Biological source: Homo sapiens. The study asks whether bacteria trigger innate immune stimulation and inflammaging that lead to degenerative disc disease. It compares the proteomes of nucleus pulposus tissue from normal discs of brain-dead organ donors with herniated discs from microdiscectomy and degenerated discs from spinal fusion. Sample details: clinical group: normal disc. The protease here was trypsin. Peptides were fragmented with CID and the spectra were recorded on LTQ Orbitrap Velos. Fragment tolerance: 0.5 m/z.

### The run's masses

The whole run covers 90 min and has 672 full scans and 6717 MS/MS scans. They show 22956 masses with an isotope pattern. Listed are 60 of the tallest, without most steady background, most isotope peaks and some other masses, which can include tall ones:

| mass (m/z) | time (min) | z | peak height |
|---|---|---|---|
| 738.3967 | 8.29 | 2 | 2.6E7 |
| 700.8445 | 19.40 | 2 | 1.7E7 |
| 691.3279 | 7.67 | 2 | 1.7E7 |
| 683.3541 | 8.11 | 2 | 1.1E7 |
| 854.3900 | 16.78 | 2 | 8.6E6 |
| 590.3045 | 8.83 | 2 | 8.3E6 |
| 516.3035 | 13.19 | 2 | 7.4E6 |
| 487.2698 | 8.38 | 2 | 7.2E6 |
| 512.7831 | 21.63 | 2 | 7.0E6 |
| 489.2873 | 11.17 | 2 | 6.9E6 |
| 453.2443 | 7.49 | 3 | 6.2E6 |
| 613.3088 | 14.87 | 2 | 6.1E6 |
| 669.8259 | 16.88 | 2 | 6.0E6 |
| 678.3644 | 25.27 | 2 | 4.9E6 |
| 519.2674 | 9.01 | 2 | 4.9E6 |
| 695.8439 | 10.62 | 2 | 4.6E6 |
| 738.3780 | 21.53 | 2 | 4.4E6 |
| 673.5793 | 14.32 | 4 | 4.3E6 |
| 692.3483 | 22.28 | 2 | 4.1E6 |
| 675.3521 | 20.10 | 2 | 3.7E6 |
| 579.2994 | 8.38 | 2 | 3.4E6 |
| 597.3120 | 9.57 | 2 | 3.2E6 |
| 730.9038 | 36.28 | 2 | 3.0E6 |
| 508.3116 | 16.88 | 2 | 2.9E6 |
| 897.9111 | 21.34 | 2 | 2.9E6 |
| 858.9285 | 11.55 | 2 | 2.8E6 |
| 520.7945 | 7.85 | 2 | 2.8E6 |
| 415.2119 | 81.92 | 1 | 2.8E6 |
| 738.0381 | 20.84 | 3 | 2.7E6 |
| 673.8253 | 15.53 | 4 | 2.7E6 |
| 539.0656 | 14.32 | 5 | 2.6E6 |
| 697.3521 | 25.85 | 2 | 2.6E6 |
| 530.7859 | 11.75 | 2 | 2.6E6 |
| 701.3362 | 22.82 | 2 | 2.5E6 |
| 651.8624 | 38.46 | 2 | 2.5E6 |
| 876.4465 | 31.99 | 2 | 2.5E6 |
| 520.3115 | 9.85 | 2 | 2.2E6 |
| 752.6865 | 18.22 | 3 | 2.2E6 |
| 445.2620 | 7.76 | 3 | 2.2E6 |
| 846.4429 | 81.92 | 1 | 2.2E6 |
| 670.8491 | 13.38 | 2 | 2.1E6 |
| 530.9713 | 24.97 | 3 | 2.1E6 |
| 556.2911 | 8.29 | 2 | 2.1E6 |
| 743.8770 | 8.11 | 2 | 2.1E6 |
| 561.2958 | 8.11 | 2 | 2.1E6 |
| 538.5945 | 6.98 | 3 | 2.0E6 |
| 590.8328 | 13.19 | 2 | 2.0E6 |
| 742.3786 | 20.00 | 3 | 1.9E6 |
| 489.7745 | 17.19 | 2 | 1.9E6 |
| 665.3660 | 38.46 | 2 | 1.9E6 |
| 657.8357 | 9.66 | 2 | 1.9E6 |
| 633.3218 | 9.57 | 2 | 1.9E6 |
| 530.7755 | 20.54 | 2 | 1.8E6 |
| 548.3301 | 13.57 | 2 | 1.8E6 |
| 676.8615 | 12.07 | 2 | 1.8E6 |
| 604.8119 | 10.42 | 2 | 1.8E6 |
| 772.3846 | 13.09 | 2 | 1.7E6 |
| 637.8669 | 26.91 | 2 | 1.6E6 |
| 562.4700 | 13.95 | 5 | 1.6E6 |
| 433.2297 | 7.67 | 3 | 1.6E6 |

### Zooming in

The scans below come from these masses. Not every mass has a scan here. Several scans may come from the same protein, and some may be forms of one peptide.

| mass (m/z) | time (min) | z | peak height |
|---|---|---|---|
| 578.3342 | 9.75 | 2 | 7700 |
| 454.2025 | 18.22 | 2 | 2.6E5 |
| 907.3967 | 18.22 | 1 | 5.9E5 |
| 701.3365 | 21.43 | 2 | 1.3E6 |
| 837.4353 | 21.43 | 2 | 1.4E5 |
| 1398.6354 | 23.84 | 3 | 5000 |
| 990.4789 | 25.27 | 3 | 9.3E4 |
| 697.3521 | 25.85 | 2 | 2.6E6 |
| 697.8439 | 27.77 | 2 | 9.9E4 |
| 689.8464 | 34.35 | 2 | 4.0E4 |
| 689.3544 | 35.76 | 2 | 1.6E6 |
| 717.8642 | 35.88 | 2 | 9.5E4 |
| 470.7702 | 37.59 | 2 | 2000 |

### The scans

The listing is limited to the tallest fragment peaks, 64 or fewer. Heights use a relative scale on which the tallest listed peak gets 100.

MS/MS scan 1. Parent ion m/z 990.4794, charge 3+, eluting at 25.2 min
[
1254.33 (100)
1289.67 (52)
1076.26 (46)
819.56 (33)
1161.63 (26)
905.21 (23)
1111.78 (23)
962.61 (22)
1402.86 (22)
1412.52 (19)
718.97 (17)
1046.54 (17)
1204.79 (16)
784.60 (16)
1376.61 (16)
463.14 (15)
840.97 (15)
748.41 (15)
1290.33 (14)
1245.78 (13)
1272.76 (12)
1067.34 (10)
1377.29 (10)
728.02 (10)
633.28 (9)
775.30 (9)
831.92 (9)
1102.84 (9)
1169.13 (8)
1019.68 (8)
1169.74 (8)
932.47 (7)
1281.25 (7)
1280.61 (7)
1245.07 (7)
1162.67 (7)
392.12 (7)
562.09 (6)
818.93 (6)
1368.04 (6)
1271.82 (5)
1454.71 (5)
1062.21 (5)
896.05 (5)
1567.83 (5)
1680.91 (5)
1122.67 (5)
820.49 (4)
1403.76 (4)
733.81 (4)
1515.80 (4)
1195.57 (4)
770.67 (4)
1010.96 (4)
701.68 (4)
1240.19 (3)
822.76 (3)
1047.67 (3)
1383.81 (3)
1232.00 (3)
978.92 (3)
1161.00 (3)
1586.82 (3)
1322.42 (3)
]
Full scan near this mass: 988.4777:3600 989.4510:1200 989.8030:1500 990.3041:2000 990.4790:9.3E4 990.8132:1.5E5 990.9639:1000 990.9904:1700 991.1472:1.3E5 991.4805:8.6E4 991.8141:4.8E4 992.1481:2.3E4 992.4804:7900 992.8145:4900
Candidate sequences:
1) TPGAVNAC(pam)HLSC(pam)SALLQDNIADAVAC(pam)AK (prob. 0.99)
Source protein: Lysozyme C (LYZ, P61626)
Peak assignments:
392.12,y3
463.14,y4
633.28,y6
748.41,y7
819.56,y8
932.47,y9
1046.54,y10
1161.63,y11
1289.67,y12
1402.86,y13
1515.80,y14
1586.82,y15
1272.76,y23++
1322.42,y24++
1122.67,b11
1383.81,b13
1454.71,b14
728.02,b14++
1567.83,b15
784.60,b15++
1680.91,b16
840.97,b16++
905.21,b17++
962.61,b18++
1019.68,b19++
1076.26,b20++
1111.78,b21++
1169.13,b22++
1204.79,b23++
1254.33,b24++
1376.61,b26++
1412.52,b27++
718.97,b14-H2O++
775.30,b15-H2O++
831.92,b16-H2O++
896.05,b17-H2O++
1067.34,b20-H2O++
1102.84,b21-H2O++
1195.57,b23-H2O++
820.49,y8 isotope
1047.67,y10 isotope
1162.67,y11 isotope
1403.76,y13 isotope

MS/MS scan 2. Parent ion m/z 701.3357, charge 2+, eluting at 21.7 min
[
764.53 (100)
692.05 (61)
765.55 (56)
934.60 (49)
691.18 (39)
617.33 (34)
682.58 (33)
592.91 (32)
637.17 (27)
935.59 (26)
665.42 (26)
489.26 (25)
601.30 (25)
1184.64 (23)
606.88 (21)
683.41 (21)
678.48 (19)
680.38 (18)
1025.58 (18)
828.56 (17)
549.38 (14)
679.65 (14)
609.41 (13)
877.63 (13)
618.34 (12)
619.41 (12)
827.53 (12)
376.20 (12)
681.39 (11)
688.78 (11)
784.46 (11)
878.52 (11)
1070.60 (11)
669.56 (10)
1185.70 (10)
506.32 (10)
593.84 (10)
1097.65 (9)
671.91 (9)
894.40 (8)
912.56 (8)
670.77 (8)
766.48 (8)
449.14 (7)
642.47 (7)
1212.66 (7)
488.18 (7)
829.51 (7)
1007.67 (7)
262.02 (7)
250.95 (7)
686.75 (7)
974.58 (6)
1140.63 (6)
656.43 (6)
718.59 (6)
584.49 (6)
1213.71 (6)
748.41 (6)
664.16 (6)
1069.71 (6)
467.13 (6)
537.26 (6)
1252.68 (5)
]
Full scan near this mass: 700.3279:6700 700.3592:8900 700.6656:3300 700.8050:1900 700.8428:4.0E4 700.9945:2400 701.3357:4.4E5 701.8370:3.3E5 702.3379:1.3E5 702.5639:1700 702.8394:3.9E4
Candidate sequences:
1) STDYGIFQIN(deam)SR (prob. 0.50)
2) STDYGIFQ(deam)INSR (prob. 0.20)
3) STDYGIFQINSR at M+1 (prob. 0.20)
Source protein: Lysozyme C (LYZ, P61626)
Peak assignments (first sequence):
262.02,y2
467.13,b4
637.17,b6
784.46,b7
912.56,b8
1025.58,b9
1140.63,b10
601.30,y5-NH3
748.41,y6-NH3
449.14,b4-H2O
506.32,b5-H2O
894.40,b8-H2O
1007.67,b9-H2O
692.05,p-H2O++

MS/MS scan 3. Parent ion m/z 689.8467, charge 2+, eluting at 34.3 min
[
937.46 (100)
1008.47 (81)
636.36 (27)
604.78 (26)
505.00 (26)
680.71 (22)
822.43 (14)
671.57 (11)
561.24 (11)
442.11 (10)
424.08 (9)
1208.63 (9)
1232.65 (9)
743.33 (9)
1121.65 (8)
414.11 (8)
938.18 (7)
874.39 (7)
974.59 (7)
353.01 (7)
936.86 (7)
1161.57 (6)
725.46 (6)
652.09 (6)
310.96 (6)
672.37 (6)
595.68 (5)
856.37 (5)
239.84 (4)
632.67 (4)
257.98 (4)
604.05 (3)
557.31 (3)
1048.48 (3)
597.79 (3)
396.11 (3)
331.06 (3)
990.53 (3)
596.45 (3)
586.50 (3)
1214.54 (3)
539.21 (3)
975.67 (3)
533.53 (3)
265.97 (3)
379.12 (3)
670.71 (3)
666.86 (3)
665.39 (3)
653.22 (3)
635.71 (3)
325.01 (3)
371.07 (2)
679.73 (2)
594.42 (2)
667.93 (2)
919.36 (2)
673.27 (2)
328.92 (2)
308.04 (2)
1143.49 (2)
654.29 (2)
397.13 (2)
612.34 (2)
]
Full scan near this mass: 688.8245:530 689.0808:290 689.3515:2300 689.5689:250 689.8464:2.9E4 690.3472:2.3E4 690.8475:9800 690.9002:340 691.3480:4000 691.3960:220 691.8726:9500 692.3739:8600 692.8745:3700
Candidate sequences:
1) GISLAN(deam)WMC(pam)LAK (prob. 0.99)
Source protein: Lysozyme C (LYZ, P61626)
Peak assignments:
636.36,y5
822.43,y6
937.46,y7
1008.47,y8
505.00,y8++
1121.65,y9
561.24,y9++
1208.63,y10
604.78,y10++
442.11,b5
557.31,b6
743.33,b7
874.39,b8
1048.48,b9
1161.57,b10
1232.65,b11
539.21,b6-H2O
725.46,b7-H2O
856.37,b8-H2O
1143.49,b10-H2O
1214.54,b11-H2O
680.71,p-H2O++

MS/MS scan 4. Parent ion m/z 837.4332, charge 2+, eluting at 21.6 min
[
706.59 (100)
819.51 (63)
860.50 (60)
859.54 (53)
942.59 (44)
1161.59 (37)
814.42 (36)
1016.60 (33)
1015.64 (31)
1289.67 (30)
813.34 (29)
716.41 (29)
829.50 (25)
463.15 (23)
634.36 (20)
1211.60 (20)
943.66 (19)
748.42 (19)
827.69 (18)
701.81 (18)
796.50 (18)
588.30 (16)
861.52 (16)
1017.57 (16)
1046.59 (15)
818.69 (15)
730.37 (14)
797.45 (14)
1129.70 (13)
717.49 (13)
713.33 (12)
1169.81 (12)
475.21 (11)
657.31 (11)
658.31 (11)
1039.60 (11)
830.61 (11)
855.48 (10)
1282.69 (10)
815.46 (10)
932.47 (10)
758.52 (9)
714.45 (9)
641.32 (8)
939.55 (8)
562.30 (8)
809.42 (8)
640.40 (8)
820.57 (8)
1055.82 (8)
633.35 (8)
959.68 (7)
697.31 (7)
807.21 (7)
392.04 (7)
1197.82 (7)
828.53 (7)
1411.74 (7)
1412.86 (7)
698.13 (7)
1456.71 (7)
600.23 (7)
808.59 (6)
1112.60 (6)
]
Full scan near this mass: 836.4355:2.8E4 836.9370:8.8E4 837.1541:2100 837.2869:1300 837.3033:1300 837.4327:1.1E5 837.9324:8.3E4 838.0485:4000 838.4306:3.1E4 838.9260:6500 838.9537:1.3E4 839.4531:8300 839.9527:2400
Against scan 1, the neutral mass is about 1295.56 Da lighter. The peaks in common include that scan's y4, y6, y7, y8, y9, y10, y11 and y12.
Candidate sequences:
1) SALLQDNIADAVAC(pam)AK (prob. 0.99)
Source protein: Lysozyme C (LYZ, P61626)
Peak assignments:
463.15,y4
562.30,y5
633.35,y6
748.42,y7
819.51,y8
932.47,y9
1046.59,y10
1161.59,y11
1289.67,y12
701.81,y13++
758.52,y14++
855.48,b8
1112.60,b11
1211.60,b12
1282.69,b13
1456.71,b14
730.37,y7-H2O
600.23,a6
820.57,y8 isotope

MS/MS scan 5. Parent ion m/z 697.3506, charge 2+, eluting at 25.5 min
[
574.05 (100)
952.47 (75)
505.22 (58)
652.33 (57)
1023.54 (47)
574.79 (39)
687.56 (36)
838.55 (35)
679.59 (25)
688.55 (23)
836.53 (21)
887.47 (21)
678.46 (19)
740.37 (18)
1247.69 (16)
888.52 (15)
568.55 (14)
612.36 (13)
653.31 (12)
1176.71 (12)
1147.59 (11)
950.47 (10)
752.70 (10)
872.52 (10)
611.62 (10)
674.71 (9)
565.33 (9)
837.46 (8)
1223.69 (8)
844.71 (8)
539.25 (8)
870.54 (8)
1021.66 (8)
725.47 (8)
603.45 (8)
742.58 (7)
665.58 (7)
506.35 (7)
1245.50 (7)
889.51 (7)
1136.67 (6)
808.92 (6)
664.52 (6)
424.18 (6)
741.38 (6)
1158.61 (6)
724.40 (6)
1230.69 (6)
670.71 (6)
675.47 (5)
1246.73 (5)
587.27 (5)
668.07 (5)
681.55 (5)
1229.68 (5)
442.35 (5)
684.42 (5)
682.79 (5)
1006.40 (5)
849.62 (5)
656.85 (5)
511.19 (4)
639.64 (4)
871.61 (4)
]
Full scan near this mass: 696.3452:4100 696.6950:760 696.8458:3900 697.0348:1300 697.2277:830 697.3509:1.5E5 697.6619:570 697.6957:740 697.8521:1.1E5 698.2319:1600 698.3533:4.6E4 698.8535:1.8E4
Relative to scan 3, the neutral mass is about 15.01 Da heavier. The peaks in common include scan 3's b5. Shifted by that mass: scan 3's b8 to 889.51, b10 to 1176.71, b11 to 1247.69, y7 to 952.47, y8 to 1023.54.
Candidate sequences:
1) GISLANWM(ox)C(pam)LAK (prob. 0.99)
Source protein: Lysozyme C (LYZ, P61626)
Peak assignments:
505.22,y4
652.33,y5
838.55,y6
952.47,y7
1023.54,y8
1136.67,y9
1223.69,y10
612.36,y10++
442.35,b5
742.58,b7
889.51,b8
1176.71,b10
1247.69,b11
539.25,b6-NH3
724.40,b7-H2O
725.47,b7-NH3
872.52,b8-NH3
1158.61,b10-H2O
1229.68,b11-H2O
1230.69,b11-NH3
506.35,y4 isotope
653.31,y5 isotope

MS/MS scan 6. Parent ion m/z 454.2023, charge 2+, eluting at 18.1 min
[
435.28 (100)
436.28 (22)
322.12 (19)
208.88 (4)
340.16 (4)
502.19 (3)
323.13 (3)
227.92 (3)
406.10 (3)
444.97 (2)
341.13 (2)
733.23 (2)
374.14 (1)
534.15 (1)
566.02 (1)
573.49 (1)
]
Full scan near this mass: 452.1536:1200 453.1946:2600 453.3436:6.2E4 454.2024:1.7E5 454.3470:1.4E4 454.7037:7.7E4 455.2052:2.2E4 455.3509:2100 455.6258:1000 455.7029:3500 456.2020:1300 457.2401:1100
Candidate sequences:
1) (pyro)-QYVQGC(pam)GV (prob. 0.90)
Source protein: Lysozyme C (LYZ, P61626)
Peak assignments:
406.10,y4
534.15,y5
374.14,b3
502.19,b4
733.23,b6

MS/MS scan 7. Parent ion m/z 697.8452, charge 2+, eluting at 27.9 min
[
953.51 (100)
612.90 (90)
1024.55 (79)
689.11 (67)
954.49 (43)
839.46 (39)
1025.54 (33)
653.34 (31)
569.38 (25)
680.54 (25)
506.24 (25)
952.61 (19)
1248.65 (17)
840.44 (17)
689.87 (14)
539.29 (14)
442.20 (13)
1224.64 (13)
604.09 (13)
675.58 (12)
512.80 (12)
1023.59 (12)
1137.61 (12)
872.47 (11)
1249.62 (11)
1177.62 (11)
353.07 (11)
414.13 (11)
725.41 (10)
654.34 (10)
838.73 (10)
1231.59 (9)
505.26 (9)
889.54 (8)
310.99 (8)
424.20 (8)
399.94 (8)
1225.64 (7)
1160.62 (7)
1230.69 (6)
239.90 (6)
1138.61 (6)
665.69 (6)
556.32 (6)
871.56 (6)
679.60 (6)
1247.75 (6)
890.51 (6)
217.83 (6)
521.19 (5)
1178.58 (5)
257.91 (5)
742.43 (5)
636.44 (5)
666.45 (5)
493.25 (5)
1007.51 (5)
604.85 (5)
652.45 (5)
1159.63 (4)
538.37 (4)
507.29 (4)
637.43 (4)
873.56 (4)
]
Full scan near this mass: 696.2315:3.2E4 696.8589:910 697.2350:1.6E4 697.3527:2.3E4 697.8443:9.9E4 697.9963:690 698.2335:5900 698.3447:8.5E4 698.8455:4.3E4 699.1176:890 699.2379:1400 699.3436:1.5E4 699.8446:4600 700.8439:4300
Candidate sequences: no confident match

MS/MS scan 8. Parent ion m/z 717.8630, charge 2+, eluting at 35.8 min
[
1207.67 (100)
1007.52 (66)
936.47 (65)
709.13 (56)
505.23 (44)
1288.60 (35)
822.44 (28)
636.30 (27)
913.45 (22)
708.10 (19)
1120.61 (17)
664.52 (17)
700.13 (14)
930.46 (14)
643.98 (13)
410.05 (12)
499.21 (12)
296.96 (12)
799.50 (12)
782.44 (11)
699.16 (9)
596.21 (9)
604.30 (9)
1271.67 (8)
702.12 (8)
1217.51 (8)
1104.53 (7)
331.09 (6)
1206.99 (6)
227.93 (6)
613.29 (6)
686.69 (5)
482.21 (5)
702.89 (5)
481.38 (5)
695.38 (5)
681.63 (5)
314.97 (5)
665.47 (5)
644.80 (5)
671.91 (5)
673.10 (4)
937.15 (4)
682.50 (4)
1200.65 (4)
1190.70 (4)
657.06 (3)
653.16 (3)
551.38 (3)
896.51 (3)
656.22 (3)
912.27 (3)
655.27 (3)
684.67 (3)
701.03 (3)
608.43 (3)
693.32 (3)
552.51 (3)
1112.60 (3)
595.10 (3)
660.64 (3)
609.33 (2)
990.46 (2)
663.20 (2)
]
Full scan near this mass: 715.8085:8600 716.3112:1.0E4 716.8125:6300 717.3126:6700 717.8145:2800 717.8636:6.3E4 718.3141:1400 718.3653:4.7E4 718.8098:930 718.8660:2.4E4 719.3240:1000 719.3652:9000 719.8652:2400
Compared with scan 5, this peptide measures about 41.02 Da heavier. The peaks in common include scan 5's y4. Moved by the same mass: scan 5's b8 to 930.46, b10 to 1217.51, b11 to 1288.60.
Candidate sequences:
1) (cam)-GISLANWMC(pam)LAK (prob. 0.50)
Source protein: Lysozyme C (LYZ, P61626), if the peptide is right
Peak assignments:
505.23,y4
636.30,y5
822.44,y6
936.47,y7
1007.52,y8
1120.61,y9
1207.67,y10
604.30,y10++
499.21,b5
613.29,b6
799.50,b7
930.46,b8
1104.53,b9
1217.51,b10
1288.60,b11
990.46,y8-NH3
481.38,b5-H2O
782.44,b7-NH3
913.45,b8-NH3
1200.65,b10-NH3
1271.67,b11-NH3
709.13,p-H2O++

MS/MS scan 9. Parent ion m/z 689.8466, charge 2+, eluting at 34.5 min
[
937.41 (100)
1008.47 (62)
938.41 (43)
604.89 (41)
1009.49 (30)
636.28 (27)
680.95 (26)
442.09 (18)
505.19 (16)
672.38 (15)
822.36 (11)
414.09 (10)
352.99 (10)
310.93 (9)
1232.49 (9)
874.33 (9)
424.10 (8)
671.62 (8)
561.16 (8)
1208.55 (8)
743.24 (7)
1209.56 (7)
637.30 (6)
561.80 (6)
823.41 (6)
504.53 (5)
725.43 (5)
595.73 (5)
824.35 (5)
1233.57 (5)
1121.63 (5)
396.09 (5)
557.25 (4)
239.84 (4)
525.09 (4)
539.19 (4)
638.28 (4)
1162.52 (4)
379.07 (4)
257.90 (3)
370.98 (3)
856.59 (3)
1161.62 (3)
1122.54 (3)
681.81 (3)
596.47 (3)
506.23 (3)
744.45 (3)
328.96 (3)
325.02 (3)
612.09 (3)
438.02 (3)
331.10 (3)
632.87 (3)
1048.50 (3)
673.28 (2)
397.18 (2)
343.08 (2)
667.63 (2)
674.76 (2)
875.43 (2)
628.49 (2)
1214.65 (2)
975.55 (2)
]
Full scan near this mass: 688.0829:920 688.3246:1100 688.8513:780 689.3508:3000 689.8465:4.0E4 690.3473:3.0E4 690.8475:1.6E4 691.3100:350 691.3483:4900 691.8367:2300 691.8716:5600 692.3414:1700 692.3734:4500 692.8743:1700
Same precursor as scan 3 and at about the same time. Shared peaks include that scan's b11, y5, y6, y7, y8, y9, y10 and y10++.
Candidate sequences:
1) GISLAN(deam)WMC(pam)LAK (prob. 0.99)
Source protein: Lysozyme C (LYZ, P61626)
Peak assignments:
331.10,y3
505.19,y4
636.28,y5
822.36,y6
937.41,y7
1008.47,y8
1121.63,y9
1208.55,y10
604.89,y10++
442.09,b5
557.25,b6
743.24,b7
874.33,b8
1048.50,b9
1161.62,b10
1232.49,b11
424.10,b5-H2O
539.19,b6-H2O
414.09,a5
680.95,p-H2O++
506.23,y4 isotope
637.30,y5 isotope
823.41,y6 isotope
875.43,b8 isotope
938.41,y7 isotope
1009.49,y8 isotope
1122.54,y9 isotope
1209.56,y10 isotope
1233.57,b11 isotope

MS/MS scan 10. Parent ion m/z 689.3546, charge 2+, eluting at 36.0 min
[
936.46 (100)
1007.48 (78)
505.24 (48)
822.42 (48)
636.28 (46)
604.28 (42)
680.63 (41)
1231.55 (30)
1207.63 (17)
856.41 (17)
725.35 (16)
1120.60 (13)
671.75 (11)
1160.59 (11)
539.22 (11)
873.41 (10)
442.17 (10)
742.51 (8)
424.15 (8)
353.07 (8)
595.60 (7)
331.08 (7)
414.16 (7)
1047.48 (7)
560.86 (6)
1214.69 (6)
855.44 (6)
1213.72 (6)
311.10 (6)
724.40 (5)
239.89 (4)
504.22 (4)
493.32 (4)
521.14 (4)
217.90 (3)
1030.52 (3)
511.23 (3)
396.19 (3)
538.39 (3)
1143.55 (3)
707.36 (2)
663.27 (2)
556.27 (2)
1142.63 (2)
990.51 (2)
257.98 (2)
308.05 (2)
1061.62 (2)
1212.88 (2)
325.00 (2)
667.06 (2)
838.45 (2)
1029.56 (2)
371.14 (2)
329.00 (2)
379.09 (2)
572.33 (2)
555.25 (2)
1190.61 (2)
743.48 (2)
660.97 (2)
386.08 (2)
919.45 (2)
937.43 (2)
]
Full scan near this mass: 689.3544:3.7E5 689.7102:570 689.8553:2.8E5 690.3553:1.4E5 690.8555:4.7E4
Compared with scan 9, the neutral mass is about 0.98 Da lighter. The peaks in common include that scan's b5, y4, y5 and y6.
Candidate sequences:
1) GISLANWMC(pam)LAK (prob. 0.99)
Source protein: Lysozyme C (LYZ, P61626)
Peak assignments:
505.24,y4
636.28,y5
822.42,y6
936.46,y7
1007.48,y8
504.22,y8++
1120.60,y9
560.86,y9++
1207.63,y10
604.28,y10++
442.17,b5
556.27,b6
742.51,b7
873.41,b8
1047.48,b9
1160.59,b10
1231.55,b11
919.45,y7-NH3
990.51,y8-NH3
1190.61,y10-NH3
424.15,b5-H2O
538.39,b6-H2O
539.22,b6-NH3
724.40,b7-H2O
725.35,b7-NH3
855.44,b8-H2O
856.41,b8-NH3
1029.56,b9-H2O
1030.52,b9-NH3
1142.63,b10-H2O
1143.55,b10-NH3
1213.72,b11-H2O
1214.69,b11-NH3
680.63,p-H2O++
743.48,b7 isotope
937.43,y7 isotope

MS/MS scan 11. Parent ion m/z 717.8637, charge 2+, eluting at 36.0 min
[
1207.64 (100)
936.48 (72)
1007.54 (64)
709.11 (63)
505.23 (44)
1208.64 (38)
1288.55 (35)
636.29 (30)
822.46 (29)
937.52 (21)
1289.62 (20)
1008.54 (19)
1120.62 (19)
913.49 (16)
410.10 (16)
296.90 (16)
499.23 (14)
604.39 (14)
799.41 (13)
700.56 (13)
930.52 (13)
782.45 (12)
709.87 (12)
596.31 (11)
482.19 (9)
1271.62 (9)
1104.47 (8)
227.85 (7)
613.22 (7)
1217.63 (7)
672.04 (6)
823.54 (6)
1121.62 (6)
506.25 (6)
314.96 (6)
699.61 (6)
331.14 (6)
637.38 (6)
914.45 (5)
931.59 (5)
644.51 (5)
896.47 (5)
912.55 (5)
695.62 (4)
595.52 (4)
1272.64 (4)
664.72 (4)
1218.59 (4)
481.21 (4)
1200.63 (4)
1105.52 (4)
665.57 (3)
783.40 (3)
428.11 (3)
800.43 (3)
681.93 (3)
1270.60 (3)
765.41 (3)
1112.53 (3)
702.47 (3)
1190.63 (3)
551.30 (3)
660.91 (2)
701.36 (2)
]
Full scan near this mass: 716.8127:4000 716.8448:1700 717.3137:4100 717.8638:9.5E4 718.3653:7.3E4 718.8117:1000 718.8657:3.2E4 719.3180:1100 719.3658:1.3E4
Compared with scan 10, the neutral mass is about 57.02 Da heavier. The peaks in common include that scan's y4, y5, y6, y7, y8, y9, y10 and y10++. Moved by the same mass: scan 10's b5 to 499.23, b6 to 613.22, b7 to 799.41, b8 to 930.52, b9 to 1104.47.
Candidate sequences:
1) (cam)-GISLANWMC(pam)LAK (prob. 0.55)
Source protein: Lysozyme C (LYZ, P61626), if the peptide is right
Peak assignments:
331.14,y3
505.23,y4
636.29,y5
822.46,y6
936.48,y7
1007.54,y8
1120.62,y9
1207.64,y10
604.39,y10++
660.91,y11++
499.23,b5
613.22,b6
799.41,b7
930.52,b8
1104.47,b9
1217.63,b10
1288.55,b11
1190.63,y10-NH3
481.21,b5-H2O
596.31,b6-NH3
782.45,b7-NH3
912.55,b8-H2O
913.49,b8-NH3
1200.63,b10-NH3
1270.60,b11-H2O
1271.62,b11-NH3
709.11,p-H2O++
506.25,y4 isotope
637.38,y5 isotope
783.40,b7-NH3 isotope
800.43,b7 isotope
823.54,y6 isotope
914.45,b8-NH3 isotope
931.59,b8 isotope
937.52,y7 isotope
1008.54,y8 isotope
1105.52,b9 isotope
1121.62,y9 isotope
1208.64,y10 isotope
1218.59,b10 isotope
1272.64,b11-NH3 isotope
1289.62,b11 isotope

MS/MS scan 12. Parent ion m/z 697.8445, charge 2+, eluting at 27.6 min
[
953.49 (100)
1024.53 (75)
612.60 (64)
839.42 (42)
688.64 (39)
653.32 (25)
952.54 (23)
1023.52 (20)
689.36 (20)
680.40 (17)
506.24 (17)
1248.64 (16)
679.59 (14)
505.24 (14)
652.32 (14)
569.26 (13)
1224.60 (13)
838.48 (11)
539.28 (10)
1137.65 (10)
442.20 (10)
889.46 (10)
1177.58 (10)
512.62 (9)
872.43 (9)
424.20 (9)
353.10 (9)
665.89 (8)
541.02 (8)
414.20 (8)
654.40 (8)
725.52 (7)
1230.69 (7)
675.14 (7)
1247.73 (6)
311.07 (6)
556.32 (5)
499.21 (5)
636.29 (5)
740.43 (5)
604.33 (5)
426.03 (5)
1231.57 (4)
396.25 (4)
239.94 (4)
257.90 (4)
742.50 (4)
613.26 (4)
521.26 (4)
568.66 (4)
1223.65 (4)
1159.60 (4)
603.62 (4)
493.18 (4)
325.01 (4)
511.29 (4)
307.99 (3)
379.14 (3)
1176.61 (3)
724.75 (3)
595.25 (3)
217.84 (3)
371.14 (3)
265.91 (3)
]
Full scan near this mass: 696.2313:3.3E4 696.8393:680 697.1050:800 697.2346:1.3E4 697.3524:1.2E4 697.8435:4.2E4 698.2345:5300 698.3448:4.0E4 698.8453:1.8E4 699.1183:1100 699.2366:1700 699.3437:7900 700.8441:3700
Candidate sequences: no reliable match

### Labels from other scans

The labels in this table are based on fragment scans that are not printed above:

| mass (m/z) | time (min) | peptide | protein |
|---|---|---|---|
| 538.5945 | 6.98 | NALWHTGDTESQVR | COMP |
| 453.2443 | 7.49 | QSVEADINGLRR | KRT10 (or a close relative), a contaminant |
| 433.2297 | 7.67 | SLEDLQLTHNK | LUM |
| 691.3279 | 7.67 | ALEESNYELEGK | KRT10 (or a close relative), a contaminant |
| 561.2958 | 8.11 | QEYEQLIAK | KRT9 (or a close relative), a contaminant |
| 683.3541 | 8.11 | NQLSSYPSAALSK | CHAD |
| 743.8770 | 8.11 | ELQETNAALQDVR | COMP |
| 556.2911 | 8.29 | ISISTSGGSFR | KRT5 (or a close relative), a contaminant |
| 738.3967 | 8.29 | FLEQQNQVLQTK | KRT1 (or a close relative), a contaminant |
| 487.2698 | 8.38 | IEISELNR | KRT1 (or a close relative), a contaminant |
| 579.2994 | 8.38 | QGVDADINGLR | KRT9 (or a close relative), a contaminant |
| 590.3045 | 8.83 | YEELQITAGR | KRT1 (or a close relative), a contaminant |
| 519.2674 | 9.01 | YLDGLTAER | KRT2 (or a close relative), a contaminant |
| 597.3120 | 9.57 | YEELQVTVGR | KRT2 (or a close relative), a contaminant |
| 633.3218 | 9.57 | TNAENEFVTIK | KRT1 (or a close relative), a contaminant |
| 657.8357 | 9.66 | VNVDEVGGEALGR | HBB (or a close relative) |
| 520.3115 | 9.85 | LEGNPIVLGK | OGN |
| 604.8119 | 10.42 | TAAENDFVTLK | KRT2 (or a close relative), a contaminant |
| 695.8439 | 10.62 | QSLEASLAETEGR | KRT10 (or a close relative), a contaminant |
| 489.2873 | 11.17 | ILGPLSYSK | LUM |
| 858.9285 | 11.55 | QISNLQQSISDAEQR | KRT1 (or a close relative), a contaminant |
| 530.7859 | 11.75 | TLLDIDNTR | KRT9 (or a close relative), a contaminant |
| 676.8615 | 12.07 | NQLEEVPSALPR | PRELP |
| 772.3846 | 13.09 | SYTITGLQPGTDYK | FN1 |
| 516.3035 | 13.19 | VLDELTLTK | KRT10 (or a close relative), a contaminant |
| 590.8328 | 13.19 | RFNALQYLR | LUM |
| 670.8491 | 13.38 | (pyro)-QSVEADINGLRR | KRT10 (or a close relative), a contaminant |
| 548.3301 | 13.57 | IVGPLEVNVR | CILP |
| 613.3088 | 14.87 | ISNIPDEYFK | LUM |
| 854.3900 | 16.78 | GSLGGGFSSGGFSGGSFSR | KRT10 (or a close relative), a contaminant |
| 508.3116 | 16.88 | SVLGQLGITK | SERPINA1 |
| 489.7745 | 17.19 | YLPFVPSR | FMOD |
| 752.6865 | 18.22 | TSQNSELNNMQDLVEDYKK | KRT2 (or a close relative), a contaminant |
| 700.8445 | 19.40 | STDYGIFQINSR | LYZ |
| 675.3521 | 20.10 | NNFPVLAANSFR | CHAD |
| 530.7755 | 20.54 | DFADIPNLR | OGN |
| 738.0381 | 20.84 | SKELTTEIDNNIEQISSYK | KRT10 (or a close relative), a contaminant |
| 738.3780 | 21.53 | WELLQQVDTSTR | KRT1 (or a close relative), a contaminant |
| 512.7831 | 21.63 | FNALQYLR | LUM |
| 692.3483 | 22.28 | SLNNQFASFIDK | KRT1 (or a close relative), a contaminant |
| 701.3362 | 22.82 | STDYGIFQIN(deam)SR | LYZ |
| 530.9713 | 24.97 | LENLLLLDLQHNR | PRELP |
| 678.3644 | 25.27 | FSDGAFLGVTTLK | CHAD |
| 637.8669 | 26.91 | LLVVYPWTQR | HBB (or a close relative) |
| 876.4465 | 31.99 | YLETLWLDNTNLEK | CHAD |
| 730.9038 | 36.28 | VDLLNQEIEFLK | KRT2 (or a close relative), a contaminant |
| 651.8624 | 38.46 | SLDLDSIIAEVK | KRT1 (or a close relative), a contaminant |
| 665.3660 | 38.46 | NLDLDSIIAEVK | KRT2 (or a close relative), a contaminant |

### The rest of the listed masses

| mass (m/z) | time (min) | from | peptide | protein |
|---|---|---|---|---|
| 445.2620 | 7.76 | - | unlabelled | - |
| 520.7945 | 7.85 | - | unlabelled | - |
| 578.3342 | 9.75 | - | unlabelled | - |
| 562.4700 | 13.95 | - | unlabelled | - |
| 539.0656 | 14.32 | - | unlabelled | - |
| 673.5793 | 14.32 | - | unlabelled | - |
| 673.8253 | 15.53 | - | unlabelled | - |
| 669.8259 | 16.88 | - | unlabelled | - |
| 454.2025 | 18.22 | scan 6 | (pyro)-QYVQGC(pam)GV | LYZ |
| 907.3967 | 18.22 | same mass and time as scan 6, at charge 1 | (pyro)-QYVQGC(pam)GV | LYZ |
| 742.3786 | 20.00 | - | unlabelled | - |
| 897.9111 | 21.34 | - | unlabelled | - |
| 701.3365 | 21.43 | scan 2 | STDYGIFQIN(deam)SR (modification uncertain) | LYZ |
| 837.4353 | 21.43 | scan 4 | SALLQDNIADAVAC(pam)AK | LYZ |
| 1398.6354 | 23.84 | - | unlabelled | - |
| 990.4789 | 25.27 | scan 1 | TPGAVNAC(pam)HLSC(pam)SALLQDNIADAVAC(pam)AK | LYZ |
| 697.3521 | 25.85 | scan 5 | GISLANWM(ox)C(pam)LAK | LYZ |
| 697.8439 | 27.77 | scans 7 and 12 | unlabelled | - |
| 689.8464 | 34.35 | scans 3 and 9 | GISLAN(deam)WMC(pam)LAK | LYZ |
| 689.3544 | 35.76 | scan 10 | GISLANWMC(pam)LAK | LYZ |
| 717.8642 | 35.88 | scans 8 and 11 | (cam)-GISLANWMC(pam)LAK (uncertain) | LYZ, if the peptide is right |
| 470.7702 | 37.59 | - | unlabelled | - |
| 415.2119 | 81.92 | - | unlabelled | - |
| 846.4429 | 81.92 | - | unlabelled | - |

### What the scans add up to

- Scans 1, 2, 3, 4, 5, 6, 9 and 10: 5 peptides of Lysozyme C (LYZ, P61626). These scans cover residues 40-51, 69-80, 88-115 and 141-148 of its 148 residues. Scans 8 and 11 may belong here too.